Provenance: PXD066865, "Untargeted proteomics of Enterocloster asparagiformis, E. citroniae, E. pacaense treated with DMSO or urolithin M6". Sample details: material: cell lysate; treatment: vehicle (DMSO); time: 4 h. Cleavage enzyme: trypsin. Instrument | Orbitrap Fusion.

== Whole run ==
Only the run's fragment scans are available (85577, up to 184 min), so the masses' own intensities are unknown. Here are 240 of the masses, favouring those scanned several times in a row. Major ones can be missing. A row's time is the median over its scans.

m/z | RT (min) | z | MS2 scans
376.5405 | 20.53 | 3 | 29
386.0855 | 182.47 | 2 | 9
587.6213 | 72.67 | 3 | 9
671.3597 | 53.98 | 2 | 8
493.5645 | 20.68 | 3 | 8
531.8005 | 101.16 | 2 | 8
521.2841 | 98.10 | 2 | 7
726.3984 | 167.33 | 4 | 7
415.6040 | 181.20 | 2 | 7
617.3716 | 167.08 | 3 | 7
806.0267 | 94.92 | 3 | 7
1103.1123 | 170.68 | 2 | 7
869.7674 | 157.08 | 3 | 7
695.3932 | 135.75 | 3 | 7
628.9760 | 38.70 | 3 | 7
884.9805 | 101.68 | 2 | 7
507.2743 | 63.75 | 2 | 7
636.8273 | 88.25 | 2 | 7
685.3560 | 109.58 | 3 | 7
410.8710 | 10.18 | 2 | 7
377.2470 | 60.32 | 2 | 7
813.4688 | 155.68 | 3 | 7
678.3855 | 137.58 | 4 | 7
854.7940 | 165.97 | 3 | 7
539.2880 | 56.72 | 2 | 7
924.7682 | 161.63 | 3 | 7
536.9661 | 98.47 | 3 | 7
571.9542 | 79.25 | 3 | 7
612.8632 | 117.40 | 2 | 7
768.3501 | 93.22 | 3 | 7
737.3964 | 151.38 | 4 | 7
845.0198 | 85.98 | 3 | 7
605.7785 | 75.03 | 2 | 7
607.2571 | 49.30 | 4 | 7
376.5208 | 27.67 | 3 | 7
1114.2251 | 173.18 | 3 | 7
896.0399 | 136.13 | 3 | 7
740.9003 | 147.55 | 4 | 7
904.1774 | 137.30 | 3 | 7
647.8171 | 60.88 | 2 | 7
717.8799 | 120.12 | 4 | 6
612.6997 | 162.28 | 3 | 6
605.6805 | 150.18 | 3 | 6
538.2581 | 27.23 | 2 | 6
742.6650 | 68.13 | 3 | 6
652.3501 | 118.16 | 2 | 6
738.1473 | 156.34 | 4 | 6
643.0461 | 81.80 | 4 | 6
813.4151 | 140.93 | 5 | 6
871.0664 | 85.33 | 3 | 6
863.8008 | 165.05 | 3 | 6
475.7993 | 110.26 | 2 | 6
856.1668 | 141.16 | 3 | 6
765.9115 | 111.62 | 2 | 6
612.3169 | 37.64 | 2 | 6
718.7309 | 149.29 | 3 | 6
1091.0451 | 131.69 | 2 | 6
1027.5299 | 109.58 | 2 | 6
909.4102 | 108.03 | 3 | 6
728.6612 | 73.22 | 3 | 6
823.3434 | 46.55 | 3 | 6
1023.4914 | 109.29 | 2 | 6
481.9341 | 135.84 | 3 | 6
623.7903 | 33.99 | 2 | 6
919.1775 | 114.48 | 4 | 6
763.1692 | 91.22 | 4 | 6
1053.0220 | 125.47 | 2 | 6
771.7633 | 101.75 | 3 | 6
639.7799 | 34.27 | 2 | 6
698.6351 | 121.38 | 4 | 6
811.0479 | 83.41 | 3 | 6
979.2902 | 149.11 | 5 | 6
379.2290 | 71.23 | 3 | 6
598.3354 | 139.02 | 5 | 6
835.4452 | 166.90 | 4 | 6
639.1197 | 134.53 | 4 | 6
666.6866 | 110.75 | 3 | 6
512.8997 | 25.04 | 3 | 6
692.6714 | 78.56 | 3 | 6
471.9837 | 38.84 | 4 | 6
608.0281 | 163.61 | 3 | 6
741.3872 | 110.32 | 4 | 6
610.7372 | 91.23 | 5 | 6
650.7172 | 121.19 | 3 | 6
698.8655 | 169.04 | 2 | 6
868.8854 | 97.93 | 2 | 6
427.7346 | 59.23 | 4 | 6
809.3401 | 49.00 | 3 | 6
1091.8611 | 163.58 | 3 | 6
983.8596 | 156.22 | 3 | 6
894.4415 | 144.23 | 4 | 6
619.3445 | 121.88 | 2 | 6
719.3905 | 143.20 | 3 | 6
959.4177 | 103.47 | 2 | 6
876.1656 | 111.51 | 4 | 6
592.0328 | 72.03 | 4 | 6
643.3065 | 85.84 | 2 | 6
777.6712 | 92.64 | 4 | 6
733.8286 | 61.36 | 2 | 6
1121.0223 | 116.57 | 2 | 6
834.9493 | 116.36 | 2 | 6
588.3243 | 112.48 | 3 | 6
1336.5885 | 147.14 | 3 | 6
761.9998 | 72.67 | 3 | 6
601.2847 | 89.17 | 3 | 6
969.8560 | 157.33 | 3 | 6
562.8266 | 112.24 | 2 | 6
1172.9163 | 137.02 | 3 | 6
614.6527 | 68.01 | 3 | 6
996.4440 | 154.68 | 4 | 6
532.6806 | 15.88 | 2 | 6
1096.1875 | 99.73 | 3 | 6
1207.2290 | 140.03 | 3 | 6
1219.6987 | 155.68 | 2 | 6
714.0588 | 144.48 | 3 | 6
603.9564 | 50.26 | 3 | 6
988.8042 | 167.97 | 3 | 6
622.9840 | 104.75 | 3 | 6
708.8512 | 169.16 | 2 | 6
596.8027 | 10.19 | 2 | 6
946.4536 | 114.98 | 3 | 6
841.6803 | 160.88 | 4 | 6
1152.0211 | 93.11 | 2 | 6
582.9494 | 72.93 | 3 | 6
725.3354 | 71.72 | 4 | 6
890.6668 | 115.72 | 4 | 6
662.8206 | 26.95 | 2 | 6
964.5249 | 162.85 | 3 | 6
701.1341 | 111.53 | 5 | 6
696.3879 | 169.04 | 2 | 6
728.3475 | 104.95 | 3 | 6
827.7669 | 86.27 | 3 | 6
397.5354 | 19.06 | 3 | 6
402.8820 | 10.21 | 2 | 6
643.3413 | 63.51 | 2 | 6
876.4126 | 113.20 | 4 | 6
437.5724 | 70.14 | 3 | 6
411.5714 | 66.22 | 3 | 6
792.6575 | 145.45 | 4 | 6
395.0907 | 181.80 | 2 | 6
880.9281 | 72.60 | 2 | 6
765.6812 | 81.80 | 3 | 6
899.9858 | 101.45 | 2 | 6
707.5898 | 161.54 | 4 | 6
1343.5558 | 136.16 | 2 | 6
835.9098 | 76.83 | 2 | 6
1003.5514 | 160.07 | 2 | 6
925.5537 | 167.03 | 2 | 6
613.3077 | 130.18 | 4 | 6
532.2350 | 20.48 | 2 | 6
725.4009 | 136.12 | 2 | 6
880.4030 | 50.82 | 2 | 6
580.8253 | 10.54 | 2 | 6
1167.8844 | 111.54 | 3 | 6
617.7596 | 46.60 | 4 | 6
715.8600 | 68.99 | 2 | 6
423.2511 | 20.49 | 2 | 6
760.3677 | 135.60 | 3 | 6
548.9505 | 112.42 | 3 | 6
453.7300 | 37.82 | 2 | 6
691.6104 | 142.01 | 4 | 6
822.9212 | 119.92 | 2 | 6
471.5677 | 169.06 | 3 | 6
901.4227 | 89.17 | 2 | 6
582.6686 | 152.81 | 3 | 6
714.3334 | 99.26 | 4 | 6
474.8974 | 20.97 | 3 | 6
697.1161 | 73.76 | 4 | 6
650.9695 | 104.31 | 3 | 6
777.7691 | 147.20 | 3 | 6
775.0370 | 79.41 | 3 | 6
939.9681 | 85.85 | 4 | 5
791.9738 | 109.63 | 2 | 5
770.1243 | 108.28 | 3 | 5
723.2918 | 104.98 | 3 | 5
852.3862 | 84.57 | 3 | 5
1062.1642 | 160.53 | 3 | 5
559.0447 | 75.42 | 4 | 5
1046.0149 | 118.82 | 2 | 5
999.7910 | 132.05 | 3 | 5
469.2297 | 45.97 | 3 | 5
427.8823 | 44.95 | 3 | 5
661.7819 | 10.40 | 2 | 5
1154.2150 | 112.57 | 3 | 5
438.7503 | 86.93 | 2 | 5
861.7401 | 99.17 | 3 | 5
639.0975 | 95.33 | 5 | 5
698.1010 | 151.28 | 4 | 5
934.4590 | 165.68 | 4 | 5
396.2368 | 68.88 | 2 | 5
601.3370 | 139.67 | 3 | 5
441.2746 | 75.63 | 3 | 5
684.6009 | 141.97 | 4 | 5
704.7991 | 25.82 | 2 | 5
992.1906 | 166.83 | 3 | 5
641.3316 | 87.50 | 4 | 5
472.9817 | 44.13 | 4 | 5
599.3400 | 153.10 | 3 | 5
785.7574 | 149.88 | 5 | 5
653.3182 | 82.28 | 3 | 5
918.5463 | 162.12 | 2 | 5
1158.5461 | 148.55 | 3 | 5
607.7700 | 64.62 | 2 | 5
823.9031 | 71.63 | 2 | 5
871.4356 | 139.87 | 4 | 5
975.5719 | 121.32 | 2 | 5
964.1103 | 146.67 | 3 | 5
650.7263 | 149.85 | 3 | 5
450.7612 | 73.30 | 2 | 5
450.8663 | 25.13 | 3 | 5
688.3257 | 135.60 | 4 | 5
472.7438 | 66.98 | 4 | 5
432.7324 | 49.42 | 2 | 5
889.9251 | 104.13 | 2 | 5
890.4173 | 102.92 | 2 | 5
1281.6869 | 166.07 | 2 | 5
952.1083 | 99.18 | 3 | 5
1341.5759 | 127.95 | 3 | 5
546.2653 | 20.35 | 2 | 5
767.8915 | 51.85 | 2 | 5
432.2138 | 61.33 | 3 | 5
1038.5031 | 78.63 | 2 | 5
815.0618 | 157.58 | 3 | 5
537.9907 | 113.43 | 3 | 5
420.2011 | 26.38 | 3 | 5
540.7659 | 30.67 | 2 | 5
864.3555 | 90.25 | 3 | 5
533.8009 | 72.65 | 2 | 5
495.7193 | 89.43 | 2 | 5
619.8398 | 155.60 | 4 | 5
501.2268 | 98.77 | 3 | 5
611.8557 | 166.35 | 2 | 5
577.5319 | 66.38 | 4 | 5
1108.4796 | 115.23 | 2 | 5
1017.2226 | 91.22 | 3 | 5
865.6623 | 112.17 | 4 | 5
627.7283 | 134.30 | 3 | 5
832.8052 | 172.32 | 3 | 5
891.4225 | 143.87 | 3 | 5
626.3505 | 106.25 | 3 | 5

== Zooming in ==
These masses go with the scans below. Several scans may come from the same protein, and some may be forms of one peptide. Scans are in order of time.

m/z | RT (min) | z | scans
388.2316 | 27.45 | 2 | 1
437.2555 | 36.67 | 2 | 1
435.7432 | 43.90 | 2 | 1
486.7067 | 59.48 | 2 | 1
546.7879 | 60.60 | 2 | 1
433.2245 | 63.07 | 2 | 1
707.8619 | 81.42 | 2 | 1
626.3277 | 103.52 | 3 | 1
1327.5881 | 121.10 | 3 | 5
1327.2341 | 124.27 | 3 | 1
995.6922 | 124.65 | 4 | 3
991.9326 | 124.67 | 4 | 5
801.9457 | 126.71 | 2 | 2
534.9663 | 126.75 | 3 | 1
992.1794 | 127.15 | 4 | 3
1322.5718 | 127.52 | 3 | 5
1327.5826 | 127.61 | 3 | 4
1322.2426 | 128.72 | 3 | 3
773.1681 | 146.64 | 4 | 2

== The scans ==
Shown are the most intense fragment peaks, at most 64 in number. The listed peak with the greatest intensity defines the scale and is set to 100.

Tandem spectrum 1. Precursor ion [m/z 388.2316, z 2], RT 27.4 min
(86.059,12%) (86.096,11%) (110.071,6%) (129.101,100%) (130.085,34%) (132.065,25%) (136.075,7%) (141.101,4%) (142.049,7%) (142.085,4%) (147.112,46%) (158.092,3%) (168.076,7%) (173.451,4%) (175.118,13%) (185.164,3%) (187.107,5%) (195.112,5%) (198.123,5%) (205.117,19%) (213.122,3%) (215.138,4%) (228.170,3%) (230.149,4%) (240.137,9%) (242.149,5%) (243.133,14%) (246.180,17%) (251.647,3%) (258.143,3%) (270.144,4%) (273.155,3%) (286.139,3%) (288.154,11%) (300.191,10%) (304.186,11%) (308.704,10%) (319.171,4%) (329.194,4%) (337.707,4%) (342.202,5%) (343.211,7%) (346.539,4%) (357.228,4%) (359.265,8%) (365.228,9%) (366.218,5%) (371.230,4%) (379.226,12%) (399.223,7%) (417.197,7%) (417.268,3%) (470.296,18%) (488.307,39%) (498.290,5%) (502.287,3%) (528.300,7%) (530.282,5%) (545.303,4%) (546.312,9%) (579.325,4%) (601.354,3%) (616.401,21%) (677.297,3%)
Fragment assignments: 147.112 is y1 +K; 246.180 is y2 +V; 359.265 is y3 +L; 337.707 is y6^2 +ISD; 215.138 is b2 +TI; 417.197 is b4 +SD; 530.282 is b5 +L; 129.101 is y1-18; 130.085 is y1-17; 228.170 is y2-18; 329.194 is y6-17^2; 502.287 is a5; 379.226 is parent-18^2; 86.096 is L/I immonium
Likeliest peptide: TISDLVK (confidence 65%)
Source protein: Uncharacterized protein (CLOSTASPAR_00453, C0CU05, [Clostridium] asparagiforme), if the peptide is right

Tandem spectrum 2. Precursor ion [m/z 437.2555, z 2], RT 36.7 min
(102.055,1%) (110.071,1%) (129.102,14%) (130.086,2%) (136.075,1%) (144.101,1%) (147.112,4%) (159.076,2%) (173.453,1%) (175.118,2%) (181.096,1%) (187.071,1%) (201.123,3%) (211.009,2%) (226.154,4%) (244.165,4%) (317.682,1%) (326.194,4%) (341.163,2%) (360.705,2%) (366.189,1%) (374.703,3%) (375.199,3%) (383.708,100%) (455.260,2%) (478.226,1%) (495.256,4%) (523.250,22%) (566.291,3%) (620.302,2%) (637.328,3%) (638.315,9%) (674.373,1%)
Fragment assignments: no ion series assigned
Likeliest peptide: none found

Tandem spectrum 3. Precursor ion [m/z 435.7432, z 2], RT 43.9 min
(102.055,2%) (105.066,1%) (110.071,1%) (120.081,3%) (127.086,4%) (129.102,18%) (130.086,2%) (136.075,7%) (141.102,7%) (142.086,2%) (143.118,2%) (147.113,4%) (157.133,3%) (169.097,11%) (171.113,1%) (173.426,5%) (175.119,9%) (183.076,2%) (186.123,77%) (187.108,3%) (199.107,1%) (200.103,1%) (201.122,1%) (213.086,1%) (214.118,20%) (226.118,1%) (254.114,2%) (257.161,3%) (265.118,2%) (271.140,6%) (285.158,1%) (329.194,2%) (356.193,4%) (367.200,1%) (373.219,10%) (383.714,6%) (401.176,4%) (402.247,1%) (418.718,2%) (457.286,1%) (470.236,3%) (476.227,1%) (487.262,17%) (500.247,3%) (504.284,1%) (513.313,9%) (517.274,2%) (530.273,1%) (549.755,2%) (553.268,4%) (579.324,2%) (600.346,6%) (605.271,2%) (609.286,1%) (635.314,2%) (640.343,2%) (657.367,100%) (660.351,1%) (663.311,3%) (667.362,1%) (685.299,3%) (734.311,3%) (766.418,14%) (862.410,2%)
Fragment assignments: 175.119 is y1 +R; 373.219 is y3 +PT; 487.262 is y4 +N; 600.346 is y5 +I; 657.367 is y6 +G; 214.118 is b2 +NV; 271.140 is b3 +G; 356.193 is y3-17; 470.236 is y4-17; 640.343 is y6-17; 254.114 is b3-17; 367.200 is b4-17; 186.123 is a2; 143.118 is internal-GI-28; 171.113 is internal-GI; 199.107 is internal-PT; 285.158 is internal-GIN
Likeliest peptide: NVGINPTR (confidence 95%)
Source protein: 3-phosphoshikimate 1-carboxyvinyltransferase (aroA, A0A3E2VL35, Enterocloster citroniae)

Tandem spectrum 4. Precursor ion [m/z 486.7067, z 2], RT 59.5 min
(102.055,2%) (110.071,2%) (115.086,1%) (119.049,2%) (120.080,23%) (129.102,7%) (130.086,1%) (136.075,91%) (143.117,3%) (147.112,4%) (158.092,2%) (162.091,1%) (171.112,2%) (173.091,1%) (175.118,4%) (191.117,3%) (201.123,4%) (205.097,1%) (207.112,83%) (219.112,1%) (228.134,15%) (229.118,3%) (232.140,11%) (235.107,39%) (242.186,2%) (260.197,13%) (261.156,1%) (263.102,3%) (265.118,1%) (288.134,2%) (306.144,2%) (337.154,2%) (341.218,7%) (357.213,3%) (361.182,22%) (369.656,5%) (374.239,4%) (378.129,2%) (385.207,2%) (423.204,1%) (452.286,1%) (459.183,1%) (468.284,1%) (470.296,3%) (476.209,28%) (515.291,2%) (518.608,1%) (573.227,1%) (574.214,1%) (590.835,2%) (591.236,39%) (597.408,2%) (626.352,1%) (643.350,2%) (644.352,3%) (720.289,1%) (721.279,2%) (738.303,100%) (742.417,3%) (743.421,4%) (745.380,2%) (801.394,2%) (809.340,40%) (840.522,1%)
Fragment assignments: 175.118 is y1 +R; 232.140 is y2 +G; 361.182 is y3 +E; 476.209 is y4 +D; 591.236 is y5 +D; 738.303 is y6 +F; 369.656 is y6^2; 809.340 is y7 +A; 235.107 is b2 +YA; 158.092 is y1-17; 459.183 is y4-17; 573.227 is y5-18; 574.214 is y5-17; 720.289 is y6-18; 721.279 is y6-17; 207.112 is a2; 191.117 is internal-AF-28; 219.112 is internal-AF; 263.102 is internal-FD; 378.129 is internal-FDD; 102.055 is E immonium; 120.080 is F immonium; 136.075 is Y immonium
Likeliest peptide: YAFDDEGR (confidence 99%)
Source protein: Glucan-binding YG repeat protein (ABID13_002366, A0ABV2FXI5, Enterocloster citroniae)

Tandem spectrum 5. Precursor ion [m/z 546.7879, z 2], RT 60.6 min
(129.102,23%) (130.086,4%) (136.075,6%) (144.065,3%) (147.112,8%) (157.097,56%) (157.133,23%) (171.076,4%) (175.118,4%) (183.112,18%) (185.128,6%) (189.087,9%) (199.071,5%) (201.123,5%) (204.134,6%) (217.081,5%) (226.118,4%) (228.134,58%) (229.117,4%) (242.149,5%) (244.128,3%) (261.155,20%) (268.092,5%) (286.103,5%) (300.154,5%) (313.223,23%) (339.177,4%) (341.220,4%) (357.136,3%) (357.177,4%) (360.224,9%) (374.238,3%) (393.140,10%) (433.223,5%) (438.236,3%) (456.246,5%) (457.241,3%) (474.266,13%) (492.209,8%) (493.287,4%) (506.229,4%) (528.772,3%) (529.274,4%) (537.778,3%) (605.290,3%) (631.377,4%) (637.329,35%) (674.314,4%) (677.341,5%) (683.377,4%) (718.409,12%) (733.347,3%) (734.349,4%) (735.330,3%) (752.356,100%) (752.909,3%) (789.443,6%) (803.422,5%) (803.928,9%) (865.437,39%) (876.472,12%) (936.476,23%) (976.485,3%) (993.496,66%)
Fragment assignments: 147.112 is y1 +K; 261.155 is y2 +N; 360.224 is y3 +V; 474.266 is y4 +N; 637.329 is y5 +Y; 752.356 is y6 +D; 865.437 is y7 +I; 433.223 is y7^2; 936.476 is y8 +A; 993.496 is y9 +G; 157.097 is b2 +VG; 228.134 is b3 +A; 341.220 is b4 +I; 456.246 is b5 +D; 733.347 is b7 +YN; 130.086 is y1-17; 244.128 is y2-17; 457.241 is y4-17; 734.349 is y6-18; 735.330 is y6-17; 438.236 is b5-18; 129.102 is a2; 313.223 is a4; 537.778 is parent-18^2; 157.133 is internal-AI-28; 185.128 is internal-AI; 201.123 is internal-ID-28; 229.117 is internal-ID; 242.149 is internal-GAI; 300.154 is internal-AID; 357.177 is internal-GAID; 393.140 is internal-DYN; 492.209 is internal-DYNV; 136.075 is Y immonium
Likeliest peptide: VGAIDYNVNK (confidence 99%)
Source protein: Peptide ABC transporter substrate-binding protein (WMQ36_08105, A0ABV1D761, Enterocloster hominis)

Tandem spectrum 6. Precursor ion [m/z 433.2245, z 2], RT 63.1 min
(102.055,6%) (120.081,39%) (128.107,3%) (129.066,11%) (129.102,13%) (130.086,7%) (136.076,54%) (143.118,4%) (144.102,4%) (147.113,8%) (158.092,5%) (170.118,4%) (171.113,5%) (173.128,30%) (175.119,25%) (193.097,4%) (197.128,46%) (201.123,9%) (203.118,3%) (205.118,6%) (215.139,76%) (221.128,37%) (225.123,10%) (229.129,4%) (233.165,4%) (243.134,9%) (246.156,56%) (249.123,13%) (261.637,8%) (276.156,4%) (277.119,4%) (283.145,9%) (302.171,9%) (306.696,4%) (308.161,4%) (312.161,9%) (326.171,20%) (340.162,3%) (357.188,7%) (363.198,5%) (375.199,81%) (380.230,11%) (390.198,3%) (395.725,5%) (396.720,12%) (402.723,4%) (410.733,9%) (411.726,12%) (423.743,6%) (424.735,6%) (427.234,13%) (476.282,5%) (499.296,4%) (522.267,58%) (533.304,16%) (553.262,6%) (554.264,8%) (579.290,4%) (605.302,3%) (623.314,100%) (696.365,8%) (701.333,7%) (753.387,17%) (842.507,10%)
Fragment assignments: 175.119 is y1 +R; 246.156 is y2 +A; 375.199 is y3 +E; 522.267 is y4 +F; 261.637 is y4^2; 623.314 is y5 +T; 312.161 is y5^2; 243.134 is b2 +EI; 158.092 is y1-17; 229.129 is y2-17; 357.188 is y3-18; 605.302 is y5-18; 225.123 is b2-18; 326.171 is b3-18; 102.055 is a1; 215.139 is a2; 221.128 is internal-TF-28; 249.123 is internal-TF; 277.119 is internal-FE; 120.081 is F immonium
Likeliest peptide: EITFEAR (confidence 90%)
Source protein: Peptide ABC transporter substrate-binding protein (WMQ36_08105, A0ABV1D761, Enterocloster hominis)

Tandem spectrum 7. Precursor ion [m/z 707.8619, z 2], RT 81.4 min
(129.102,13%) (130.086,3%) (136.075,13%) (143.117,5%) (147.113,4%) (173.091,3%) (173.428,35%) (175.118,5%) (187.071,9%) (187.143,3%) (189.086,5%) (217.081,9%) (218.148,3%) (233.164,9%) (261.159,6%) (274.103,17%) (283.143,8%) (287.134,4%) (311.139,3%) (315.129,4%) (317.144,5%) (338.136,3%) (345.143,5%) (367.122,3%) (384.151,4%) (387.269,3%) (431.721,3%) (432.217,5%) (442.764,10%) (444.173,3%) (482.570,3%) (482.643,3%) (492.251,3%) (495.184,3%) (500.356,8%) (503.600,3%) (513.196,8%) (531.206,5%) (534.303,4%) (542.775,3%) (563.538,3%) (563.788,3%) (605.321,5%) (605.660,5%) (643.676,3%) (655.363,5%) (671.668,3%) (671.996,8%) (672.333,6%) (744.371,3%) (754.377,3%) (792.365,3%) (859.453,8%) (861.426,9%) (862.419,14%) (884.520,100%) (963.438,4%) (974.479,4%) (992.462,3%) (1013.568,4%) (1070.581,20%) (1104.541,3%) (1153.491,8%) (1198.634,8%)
Fragment assignments: 175.118 is y1 +R; 387.269 is y3 +LV; 500.356 is y4 +I; 884.520 is y8; 442.764 is y8^2; 1013.568 is y9 +E; 1070.581 is y10 +G; 1198.634 is y12 +GA; 217.081 is b2 +SE; 274.103 is b3 +G; 345.143 is b4 +A; 531.206 is b6 +GE; 384.151 is b5-18; 513.196 is b6-18; 189.086 is a2; 317.144 is a4; 173.091 is internal-TA; 187.071 is internal-EG; 315.129 is internal-EGAG
Likeliest peptide: SEGAGEPTADILVR (confidence 99%)
Source protein: 3-phosphoshikimate 1-carboxyvinyltransferase (aroA, A0A3E2VL35, Enterocloster citroniae)

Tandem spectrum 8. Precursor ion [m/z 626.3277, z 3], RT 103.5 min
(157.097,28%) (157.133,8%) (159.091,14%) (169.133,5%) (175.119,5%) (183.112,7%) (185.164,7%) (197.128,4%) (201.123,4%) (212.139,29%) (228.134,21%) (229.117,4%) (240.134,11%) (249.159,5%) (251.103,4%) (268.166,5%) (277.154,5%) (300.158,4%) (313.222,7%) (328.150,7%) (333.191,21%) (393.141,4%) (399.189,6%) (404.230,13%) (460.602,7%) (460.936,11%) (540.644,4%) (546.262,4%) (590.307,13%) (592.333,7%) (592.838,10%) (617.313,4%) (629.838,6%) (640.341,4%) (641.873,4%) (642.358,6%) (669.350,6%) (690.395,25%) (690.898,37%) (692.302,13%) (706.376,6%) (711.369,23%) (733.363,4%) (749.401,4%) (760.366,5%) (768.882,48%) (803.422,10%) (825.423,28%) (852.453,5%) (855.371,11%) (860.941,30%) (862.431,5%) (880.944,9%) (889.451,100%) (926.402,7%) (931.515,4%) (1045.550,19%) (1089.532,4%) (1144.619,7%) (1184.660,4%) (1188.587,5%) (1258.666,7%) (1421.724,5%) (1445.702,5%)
Compared with scan 5, this peptide measures about 784.40 Da heavier. Shared peaks include scan 5's b2 and b3. Moved by the same mass: that scan's y1 to 931.515 (y7 here), y2 to 1045.550 (y8 here), y3 to 1144.619 (y9 here), y4 to 1258.666 (y10 here), y5 to 1421.724 (y11 here).
Fragment assignments: 333.191 is y2 +WK; 404.230 is y3 +A; 590.307 is y4 +W; 803.422 is y6 +NV; 931.515 is y7 +K; 1045.550 is y8 +N; 1144.619 is y9 +V; 1258.666 is y10 +N; 629.838 is y10^2; 1421.724 is y11 +Y; 711.369 is y11^2; 768.882 is y12^2 +D; 825.423 is y13^2 +I; 860.941 is y14^2 +A; 889.451 is y15^2 +G; 157.097 is b2 +VG; 228.134 is b3 +A; 1188.587 is b11; 760.366 is y12-17^2; 880.944 is y15-17^2; 201.123 is internal-ID-28; 229.117 is internal-ID; 393.141 is internal-DYN; 159.091 is W immonium
Likeliest peptide: VGAIDYNVNKNVWAWK (confidence 99%)
Source protein: Peptide ABC transporter substrate-binding protein (WMQ36_08105, A0ABV1D761, Enterocloster hominis)

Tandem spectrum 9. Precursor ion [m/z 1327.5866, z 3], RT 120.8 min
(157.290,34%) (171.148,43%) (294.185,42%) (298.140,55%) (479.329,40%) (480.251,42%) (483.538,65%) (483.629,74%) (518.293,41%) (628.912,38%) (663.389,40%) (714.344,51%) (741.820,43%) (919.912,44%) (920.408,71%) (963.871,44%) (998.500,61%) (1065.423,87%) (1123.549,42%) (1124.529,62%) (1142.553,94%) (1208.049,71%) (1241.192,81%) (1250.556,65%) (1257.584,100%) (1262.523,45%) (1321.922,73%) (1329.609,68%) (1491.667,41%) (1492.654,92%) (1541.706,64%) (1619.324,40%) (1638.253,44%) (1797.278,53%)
Fragment assignments: 294.185 is y2 +FK; 480.251 is y4 +GE; 714.344 is y6 +YA; 998.500 is y9 +GNI; 1142.553 is y11 +GS; 1257.584 is y12 +D; 1491.667 is y14 +YA; 1124.529 is y11-18; 171.148 is a2
Likeliest peptide: VVAAEM[Oxidation]LDRDRYDDDEDNWYYADGSGNIYAGEFK picked at isotope +2 (confidence 55%)
Source protein: Glucan-binding YG repeat protein (ABID13_002366, A0ABV2FXI5, Enterocloster citroniae), if the peptide is right

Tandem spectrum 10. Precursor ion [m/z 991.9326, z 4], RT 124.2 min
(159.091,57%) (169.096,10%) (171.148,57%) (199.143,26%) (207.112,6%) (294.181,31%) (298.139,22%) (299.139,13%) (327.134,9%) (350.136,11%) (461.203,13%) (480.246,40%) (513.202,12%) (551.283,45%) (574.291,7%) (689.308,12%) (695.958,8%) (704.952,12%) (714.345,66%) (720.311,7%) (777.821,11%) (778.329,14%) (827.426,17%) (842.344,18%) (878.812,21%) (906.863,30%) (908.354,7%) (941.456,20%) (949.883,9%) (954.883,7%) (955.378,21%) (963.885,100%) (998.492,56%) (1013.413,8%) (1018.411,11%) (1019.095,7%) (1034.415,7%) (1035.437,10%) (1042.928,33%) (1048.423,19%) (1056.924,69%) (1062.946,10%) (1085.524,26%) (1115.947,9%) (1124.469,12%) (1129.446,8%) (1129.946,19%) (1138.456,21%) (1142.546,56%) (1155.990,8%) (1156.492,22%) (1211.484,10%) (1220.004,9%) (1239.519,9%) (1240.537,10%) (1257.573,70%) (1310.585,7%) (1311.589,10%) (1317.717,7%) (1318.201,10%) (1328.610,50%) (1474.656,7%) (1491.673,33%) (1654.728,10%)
Fragment assignments: 294.181 is y2 +FK; 480.246 is y4 +GE; 551.283 is y5 +A; 714.345 is y6 +Y; 827.426 is y7 +I; 998.492 is y9 +GN; 1085.524 is y10 +S; 1142.546 is y11 +G; 1257.573 is y12 +D; 1328.610 is y13 +A; 1491.673 is y14 +Y; 1654.728 is y15 +Y; 1035.437 is y18^2 +DNW; 199.143 is b2 +VV; 1240.537 is y12-17; 1311.589 is y13-17; 1474.656 is y14-17; 171.148 is a2; 299.139 is internal-YY-28; 327.134 is internal-YY; 350.136 is internal-YAD; 159.091 is W immonium
Likeliest peptide: VVAAEMLDRDRYDDDEDNWYYADGSGNIYAGEFK picked at isotope +2 (confidence 85%)
Source protein: Glucan-binding YG repeat protein (ABID13_002366, A0ABV2FXI5, Enterocloster citroniae)

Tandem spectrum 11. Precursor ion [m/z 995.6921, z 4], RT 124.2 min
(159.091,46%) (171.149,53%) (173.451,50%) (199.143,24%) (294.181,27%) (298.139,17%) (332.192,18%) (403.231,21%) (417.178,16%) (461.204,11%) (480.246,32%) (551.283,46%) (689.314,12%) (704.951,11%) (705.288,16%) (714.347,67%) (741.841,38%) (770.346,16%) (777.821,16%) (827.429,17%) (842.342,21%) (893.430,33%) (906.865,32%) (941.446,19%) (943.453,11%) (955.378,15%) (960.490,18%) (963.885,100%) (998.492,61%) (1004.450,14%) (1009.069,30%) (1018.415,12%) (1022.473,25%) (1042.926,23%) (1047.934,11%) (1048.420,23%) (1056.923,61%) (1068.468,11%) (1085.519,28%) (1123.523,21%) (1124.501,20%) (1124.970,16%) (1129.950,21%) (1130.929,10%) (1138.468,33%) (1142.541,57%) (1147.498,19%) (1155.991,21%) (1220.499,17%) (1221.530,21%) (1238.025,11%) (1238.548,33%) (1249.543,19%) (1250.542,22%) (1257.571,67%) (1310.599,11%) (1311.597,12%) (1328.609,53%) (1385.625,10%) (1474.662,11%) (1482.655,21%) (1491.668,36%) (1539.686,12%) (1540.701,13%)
Fragment assignments: 294.181 is y2 +FK; 480.246 is y4 +GE; 551.283 is y5 +A; 714.347 is y6 +Y; 827.429 is y7 +I; 998.492 is y9 +GN; 1085.519 is y10 +S; 1142.541 is y11 +G; 1257.571 is y12 +D; 1328.609 is y13 +A; 1491.668 is y14 +Y; 199.143 is b2 +VV; 1310.599 is y13-18; 1311.597 is y13-17; 1474.662 is y14-17; 171.149 is a2; 461.204 is internal-AEM[Oxidation]L; 159.091 is W immonium
Likeliest peptide: VVAAEM[Oxidation]LDRDRYDDDEDNWYYADGSGNIYAGEFK picked at isotope +1 (confidence 80%); else VVAAEM[Oxidation]LDRDRYDDDEDN[Deamidated]WYYADGSGNIYAGEFK (confidence 10%)
A deamidated peptide is hard to tell from a heavier isotope of the unmodified one.
Source protein: Glucan-binding YG repeat protein (ABID13_002366, A0ABV2FXI5, Enterocloster citroniae)

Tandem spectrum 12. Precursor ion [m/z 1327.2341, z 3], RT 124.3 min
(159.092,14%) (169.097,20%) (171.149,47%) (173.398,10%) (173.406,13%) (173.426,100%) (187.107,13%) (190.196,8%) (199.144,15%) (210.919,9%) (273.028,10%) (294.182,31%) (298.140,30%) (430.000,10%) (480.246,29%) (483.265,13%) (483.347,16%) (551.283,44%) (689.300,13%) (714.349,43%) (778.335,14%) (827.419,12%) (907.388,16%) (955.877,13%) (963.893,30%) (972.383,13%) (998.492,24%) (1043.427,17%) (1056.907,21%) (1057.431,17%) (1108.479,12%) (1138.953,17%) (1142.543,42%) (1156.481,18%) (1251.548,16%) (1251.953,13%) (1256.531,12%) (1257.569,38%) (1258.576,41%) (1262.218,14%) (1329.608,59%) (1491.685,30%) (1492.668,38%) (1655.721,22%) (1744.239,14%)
Fragment assignments: 294.182 is y2 +FK; 480.246 is y4 +GE; 551.283 is y5 +A; 714.349 is y6 +Y; 827.419 is y7 +I; 998.492 is y9 +GN; 1142.543 is y11 +GS; 1257.569 is y12 +D; 1491.685 is y14 +YA; 199.144 is b2 +VV; 171.149 is a2; 159.092 is W immonium; 1258.576 is y12 13C
Likeliest peptide: VVAAEM[Oxidation]LDR[Deamidated]DRYDDDEDNWYYADGSGNIYAGEFK (confidence 40%); else VVAAEM[Oxidation]LDRDR[Deamidated]YDDDEDNWYYADGSGNIYAGEFK (confidence 30%); else VVAAEM[Oxidation]LDRDRYDDDEDN[Deamidated]WYYADGSGNIYAGEFK (confidence 5%)
Too few site-determining ions to place the modification firmly.
Source protein: Glucan-binding YG repeat protein (ABID13_002366, A0ABV2FXI5, Enterocloster citroniae), if the peptide is right

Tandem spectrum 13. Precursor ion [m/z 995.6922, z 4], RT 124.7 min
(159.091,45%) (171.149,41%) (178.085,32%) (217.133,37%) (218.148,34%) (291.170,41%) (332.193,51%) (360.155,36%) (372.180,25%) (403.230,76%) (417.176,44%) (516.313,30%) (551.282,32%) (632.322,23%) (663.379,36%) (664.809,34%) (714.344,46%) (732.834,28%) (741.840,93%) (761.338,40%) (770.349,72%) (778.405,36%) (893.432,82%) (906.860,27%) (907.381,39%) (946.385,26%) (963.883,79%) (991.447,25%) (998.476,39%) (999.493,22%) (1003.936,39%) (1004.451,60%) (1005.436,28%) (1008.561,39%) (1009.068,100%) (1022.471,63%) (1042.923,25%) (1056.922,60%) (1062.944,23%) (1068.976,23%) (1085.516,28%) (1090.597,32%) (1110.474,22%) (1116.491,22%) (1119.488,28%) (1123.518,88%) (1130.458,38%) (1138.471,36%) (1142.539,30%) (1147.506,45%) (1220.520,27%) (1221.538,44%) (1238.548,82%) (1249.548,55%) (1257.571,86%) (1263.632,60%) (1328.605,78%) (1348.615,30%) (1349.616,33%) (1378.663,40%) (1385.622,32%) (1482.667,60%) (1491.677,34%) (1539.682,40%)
Fragment assignments: 551.282 is y5; 714.344 is y6 +Y; 998.476 is y9 +GNI; 1085.516 is y10 +S; 1142.539 is y11 +G; 1257.571 is y12 +D; 1328.605 is y13 +A; 664.809 is y13^2; 1491.677 is y14 +Y; 946.385 is b23^3; 1003.936 is b17-18^2; 171.149 is a2; 159.091 is W immonium
Likeliest peptide: VVAAEM[Oxidation]LDRDRYDDDEDNWYYADGSGNIYAGEFK picked at isotope +1 (confidence 55%); else VVAAEM[Oxidation]LDRDRYDDDEDN[Deamidated]WYYADGSGNIYAGEFK (confidence 5%)
A deamidated peptide is hard to tell from a heavier isotope of the unmodified one.
Source protein: Glucan-binding YG repeat protein (ABID13_002366, A0ABV2FXI5, Enterocloster citroniae), if the peptide is right

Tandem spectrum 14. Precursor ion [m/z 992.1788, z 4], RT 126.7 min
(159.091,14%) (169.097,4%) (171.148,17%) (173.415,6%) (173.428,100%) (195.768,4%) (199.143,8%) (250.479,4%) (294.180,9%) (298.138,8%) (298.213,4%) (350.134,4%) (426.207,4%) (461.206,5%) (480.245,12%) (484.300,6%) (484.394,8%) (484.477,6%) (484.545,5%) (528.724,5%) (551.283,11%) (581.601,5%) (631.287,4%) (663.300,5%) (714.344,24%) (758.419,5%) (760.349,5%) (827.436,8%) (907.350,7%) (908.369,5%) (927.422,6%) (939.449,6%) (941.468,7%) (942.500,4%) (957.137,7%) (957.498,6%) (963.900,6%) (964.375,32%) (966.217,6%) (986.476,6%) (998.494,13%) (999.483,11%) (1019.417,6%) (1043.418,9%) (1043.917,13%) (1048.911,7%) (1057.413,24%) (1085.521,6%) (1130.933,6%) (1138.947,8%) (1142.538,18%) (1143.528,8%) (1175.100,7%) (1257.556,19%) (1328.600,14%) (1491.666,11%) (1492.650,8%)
Fragment assignments: 294.180 is y2 +FK; 480.245 is y4 +GE; 551.283 is y5 +A; 714.344 is y6 +Y; 827.436 is y7 +I; 941.468 is y8 +N; 998.494 is y9 +G; 1085.521 is y10 +S; 1142.538 is y11 +G; 1257.556 is y12 +D; 1328.600 is y13 +A; 1491.666 is y14 +Y; 199.143 is b2 +VV; 171.148 is a2; 350.134 is internal-YAD; 159.091 is W immonium
Likeliest peptide: VVAAEMLDRDRYDDDEDN[Deamidated]WYYADGSGNIYAGEFK picked at isotope +2 (confidence 85%)
Source protein: Glucan-binding YG repeat protein (ABID13_002366, A0ABV2FXI5, Enterocloster citroniae)

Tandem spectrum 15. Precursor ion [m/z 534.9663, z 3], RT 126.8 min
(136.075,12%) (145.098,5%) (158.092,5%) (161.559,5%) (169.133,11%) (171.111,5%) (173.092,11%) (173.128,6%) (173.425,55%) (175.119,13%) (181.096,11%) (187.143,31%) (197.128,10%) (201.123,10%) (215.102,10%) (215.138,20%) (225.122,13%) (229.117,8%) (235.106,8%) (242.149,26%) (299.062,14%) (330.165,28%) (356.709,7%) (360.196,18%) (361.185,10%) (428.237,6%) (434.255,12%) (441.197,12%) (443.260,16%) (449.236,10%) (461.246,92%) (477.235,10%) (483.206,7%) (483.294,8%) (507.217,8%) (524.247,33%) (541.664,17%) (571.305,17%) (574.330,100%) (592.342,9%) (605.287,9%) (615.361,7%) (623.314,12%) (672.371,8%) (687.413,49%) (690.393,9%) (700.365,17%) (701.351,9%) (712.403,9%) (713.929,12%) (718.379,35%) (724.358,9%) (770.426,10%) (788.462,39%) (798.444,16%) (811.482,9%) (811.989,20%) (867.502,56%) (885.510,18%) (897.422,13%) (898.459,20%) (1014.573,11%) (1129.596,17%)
Fragment assignments: 175.119 is y1 +R; 360.196 is y3 +NA; 461.246 is y4 +T; 574.330 is y5 +L; 687.413 is y6 +L; 788.462 is y7 +T; 885.510 is y8 +P; 443.260 is y8^2; 242.149 is b2 +IQ; 571.305 is b5 +TLD; 718.379 is b6 +F; 158.092 is y1-17; 867.502 is y8-18; 434.255 is y8-18^2; 1014.573 is y9-18; 1129.596 is y10-18; 672.371 is y12-18^2; 225.122 is b2-17; 700.365 is b6-18; 701.351 is b6-17; 898.459 is b8-18; 187.143 is internal-TL-28; 197.128 is internal-TL-18; 201.123 is internal-LD-28; 215.138 is internal-TL; 229.117 is internal-LD; 330.165 is internal-TLD; 477.235 is internal-TLDF
Likeliest peptide: IQTLDFPTLLTNAR (confidence 99%)
Source protein: Peptide ABC transporter substrate-binding protein (WMQ36_08105, A0ABV1D761, Enterocloster hominis)

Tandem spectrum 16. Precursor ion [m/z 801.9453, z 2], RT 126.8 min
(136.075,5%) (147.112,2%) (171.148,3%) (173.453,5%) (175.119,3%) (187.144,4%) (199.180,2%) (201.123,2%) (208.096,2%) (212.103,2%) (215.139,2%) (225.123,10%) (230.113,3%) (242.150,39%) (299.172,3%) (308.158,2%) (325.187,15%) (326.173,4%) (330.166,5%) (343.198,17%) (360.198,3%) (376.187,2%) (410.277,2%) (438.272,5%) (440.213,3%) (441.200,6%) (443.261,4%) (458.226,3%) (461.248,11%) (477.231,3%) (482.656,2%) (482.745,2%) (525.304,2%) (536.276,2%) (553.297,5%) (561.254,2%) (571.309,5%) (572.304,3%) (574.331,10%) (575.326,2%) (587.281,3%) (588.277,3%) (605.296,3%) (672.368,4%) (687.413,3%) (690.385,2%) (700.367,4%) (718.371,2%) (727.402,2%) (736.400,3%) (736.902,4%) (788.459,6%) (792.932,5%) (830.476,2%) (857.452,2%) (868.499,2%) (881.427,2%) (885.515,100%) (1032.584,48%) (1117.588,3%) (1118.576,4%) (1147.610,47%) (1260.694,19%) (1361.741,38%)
The same neutral mass as scan 15, in a different charge state and at about the same time. The peaks in common include scan 15's y1, y3, y4, y5, y6, y7, y8 and y8^2.
Fragment assignments: 175.119 is y1 +R; 360.198 is y3 +NA; 461.248 is y4 +T; 574.331 is y5 +L; 687.413 is y6 +L; 788.459 is y7 +T; 885.515 is y8 +P; 443.261 is y8^2; 1032.584 is y9 +F; 1147.610 is y10 +D; 1260.694 is y11 +L; 1361.741 is y12 +T; 242.150 is b2 +IQ; 343.198 is b3 +T; 571.309 is b5 +LD; 718.371 is b6 +F; 672.368 is y12-18^2; 736.400 is y13-18^2; 225.123 is b2-17; 325.187 is b3-18; 326.173 is b3-17; 438.272 is b4-18; 553.297 is b5-18; 700.367 is b6-18; 690.385 is a6; 187.144 is internal-TL-28; 212.103 is internal-QT-18; 215.139 is internal-TL; 230.113 is internal-QT; 330.166 is internal-TLD; 376.187 is internal-LDF; 458.226 is internal-QTLD; 477.231 is internal-TLDF; 736.902 is y13-18^2 13C
Likeliest peptide: IQTLDFPTLLTNAR (confidence 99%)
Source protein: Peptide ABC transporter substrate-binding protein (WMQ36_08105, A0ABV1D761, Enterocloster hominis)

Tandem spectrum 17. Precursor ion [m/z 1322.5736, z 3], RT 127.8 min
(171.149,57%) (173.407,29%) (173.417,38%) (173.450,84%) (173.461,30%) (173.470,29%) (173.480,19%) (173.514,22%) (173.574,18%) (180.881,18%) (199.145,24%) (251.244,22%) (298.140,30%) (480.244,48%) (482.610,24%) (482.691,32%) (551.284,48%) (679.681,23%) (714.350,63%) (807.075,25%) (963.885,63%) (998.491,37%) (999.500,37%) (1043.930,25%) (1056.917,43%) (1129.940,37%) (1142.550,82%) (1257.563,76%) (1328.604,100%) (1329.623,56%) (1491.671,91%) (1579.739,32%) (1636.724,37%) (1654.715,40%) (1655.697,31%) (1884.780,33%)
Fragment assignments: 480.244 is y4; 551.284 is y5 +A; 714.350 is y6 +Y; 998.491 is y9 +GNI; 1142.550 is y11 +GS; 1257.563 is y12 +D; 1328.604 is y13 +A; 1491.671 is y14 +Y; 1654.715 is y15 +Y; 199.145 is b2 +VV; 1636.724 is y15-18; 171.149 is a2; 999.500 is y9 13C
Likeliest peptide: VVAAEMLDRDRYDDDEDNWYYADGSGNIYAGEFK picked at isotope +3 (confidence 55%); else VVAAEMLDRDRYDDDEDN[Deamidated]WYYADGSGNIYAGEFK picked at isotope +2 (confidence 30%)
A deamidated peptide is hard to tell from a heavier isotope of the unmodified one.
Source protein: Glucan-binding YG repeat protein (ABID13_002366, A0ABV2FXI5, Enterocloster citroniae)

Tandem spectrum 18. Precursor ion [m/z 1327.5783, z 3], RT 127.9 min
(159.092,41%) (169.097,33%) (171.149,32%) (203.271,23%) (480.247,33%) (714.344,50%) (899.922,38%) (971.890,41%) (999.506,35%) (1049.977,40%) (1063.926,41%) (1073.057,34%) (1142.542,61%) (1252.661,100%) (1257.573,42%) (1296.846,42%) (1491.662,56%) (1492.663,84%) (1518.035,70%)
Fragment assignments: 480.247 is y4; 714.344 is y6 +YA; 1142.542 is y11; 1257.573 is y12 +D; 1491.662 is y14 +YA; 171.149 is a2; 159.092 is W immonium; 1492.663 is y14 13C
Likeliest peptide: VVAAEM[Oxidation]LDRDRYDDDEDNWYYADGSGNIYAGEFK picked at isotope +2 (confidence 60%)
Source protein: Glucan-binding YG repeat protein (ABID13_002366, A0ABV2FXI5, Enterocloster citroniae), if the peptide is right

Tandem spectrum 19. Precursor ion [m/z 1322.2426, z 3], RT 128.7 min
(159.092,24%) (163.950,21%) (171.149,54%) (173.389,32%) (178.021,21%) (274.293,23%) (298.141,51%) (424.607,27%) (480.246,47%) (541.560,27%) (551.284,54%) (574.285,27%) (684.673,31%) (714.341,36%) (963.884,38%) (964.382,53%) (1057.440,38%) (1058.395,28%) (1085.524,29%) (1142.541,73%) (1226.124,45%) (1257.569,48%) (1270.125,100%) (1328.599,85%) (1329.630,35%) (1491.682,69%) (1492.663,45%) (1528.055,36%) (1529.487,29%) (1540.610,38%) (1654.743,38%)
Fragment assignments: 480.246 is y4; 551.284 is y5 +A; 714.341 is y6 +Y; 1085.524 is y10; 1142.541 is y11 +G; 1257.569 is y12 +D; 1328.599 is y13 +A; 1491.682 is y14 +Y; 1654.743 is y15 +Y; 171.149 is a2; 159.092 is W immonium
Likeliest peptide: VVAAEMLDRDRYDDDEDNWYYADGSGNIYAGEFK picked at isotope +2 (confidence 90%)
Source protein: Glucan-binding YG repeat protein (ABID13_002366, A0ABV2FXI5, Enterocloster citroniae)

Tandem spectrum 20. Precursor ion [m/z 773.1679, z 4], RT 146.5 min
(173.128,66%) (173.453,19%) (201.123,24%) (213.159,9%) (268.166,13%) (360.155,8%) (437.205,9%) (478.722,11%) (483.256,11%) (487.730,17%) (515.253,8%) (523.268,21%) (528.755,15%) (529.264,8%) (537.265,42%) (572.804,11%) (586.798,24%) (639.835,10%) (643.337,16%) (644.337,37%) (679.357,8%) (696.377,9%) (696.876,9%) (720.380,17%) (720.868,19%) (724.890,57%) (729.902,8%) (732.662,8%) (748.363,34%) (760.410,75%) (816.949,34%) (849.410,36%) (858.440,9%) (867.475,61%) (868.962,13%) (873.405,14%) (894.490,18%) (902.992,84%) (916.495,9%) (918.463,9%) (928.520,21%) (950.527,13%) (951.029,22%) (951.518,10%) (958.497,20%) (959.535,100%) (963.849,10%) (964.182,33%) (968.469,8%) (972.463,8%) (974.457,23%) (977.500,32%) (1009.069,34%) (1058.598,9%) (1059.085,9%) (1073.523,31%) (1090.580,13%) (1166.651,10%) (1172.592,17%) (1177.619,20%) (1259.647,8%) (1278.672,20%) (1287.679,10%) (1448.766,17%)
Fragment assignments: no ion series assigned
Likeliest peptide: no peptide assigned

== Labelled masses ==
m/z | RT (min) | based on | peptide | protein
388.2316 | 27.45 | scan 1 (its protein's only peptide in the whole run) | TISDLVK (uncertain) | Uncharacterized protein (C0CU05), if the peptide is right (rests on one peptide)
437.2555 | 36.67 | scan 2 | no label | -
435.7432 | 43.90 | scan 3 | NVGINPTR | aroA
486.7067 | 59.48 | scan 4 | YAFDDEGR | Glucan-binding YG repeat protein (A0ABV2FXI5)
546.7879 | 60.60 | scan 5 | VGAIDYNVNK | Peptide ABC transporter substrate-binding protein (A0ABV1D761)
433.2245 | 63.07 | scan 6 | EITFEAR | Peptide ABC transporter substrate-binding protein (A0ABV1D761)
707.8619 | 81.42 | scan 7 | SEGAGEPTADILVR | aroA
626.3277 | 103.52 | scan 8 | VGAIDYNVNKNVWAWK | Peptide ABC transporter substrate-binding protein (A0ABV1D761)
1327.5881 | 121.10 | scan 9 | VVAAEM[Oxidation]LDRDRYDDDEDNWYYADGSGNIYAGEFK picked at isotope +2 (uncertain) | Glucan-binding YG repeat protein (A0ABV2FXI5), if the peptide is right
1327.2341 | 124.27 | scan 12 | VVAAEM[Oxidation]LDR[Deamidated]DRYDDDEDNWYYADGSGNIYAGEFK (only a guess) | Glucan-binding YG repeat protein (A0ABV2FXI5), if the peptide is right
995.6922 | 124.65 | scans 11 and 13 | VVAAEM[Oxidation]LDRDRYDDDEDNWYYADGSGNIYAGEFK picked at isotope +1 (uncertain) | Glucan-binding YG repeat protein (A0ABV2FXI5)
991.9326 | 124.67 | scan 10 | VVAAEMLDRDRYDDDEDNWYYADGSGNIYAGEFK picked at isotope +2 | Glucan-binding YG repeat protein (A0ABV2FXI5)
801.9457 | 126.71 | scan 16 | IQTLDFPTLLTNAR | Peptide ABC transporter substrate-binding protein (A0ABV1D761)
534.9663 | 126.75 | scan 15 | IQTLDFPTLLTNAR | Peptide ABC transporter substrate-binding protein (A0ABV1D761)
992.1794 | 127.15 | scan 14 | VVAAEMLDRDRYDDDEDN[Deamidated]WYYADGSGNIYAGEFK picked at isotope +2 | Glucan-binding YG repeat protein (A0ABV2FXI5)
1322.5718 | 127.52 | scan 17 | VVAAEMLDRDRYDDDEDNWYYADGSGNIYAGEFK picked at isotope +3 (uncertain) | Glucan-binding YG repeat protein (A0ABV2FXI5)
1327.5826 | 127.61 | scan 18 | VVAAEM[Oxidation]LDRDRYDDDEDNWYYADGSGNIYAGEFK picked at isotope +2 (uncertain) | Glucan-binding YG repeat protein (A0ABV2FXI5), if the peptide is right
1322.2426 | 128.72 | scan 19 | VVAAEMLDRDRYDDDEDNWYYADGSGNIYAGEFK picked at isotope +2 | Glucan-binding YG repeat protein (A0ABV2FXI5)
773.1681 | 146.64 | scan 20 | no label | -

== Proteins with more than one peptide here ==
- Scans 3 and 7: 2 peptides of 3-phosphoshikimate 1-carboxyvinyltransferase (aroA, A0A3E2VL35, Enterocloster citroniae). These scans cover residues 253-260 and 280-293 of its 425 residues.
- Scans 4, 10, 11, 14, 17 and 19: 2 peptides of Glucan-binding YG repeat protein (ABID13_002366, A0ABV2FXI5, Enterocloster citroniae). These scans cover residues 140-147 and 305-338 of its 597 residues. Scans 9, 12, 13 and 18 may belong here too.
- Scans 5, 6, 8, 15 and 16: 4 peptides of Peptide ABC transporter substrate-binding protein (WMQ36_08105, A0ABV1D761, Enterocloster hominis). These scans cover residues 429-442, 492-498 and 536-551 of its 554 residues.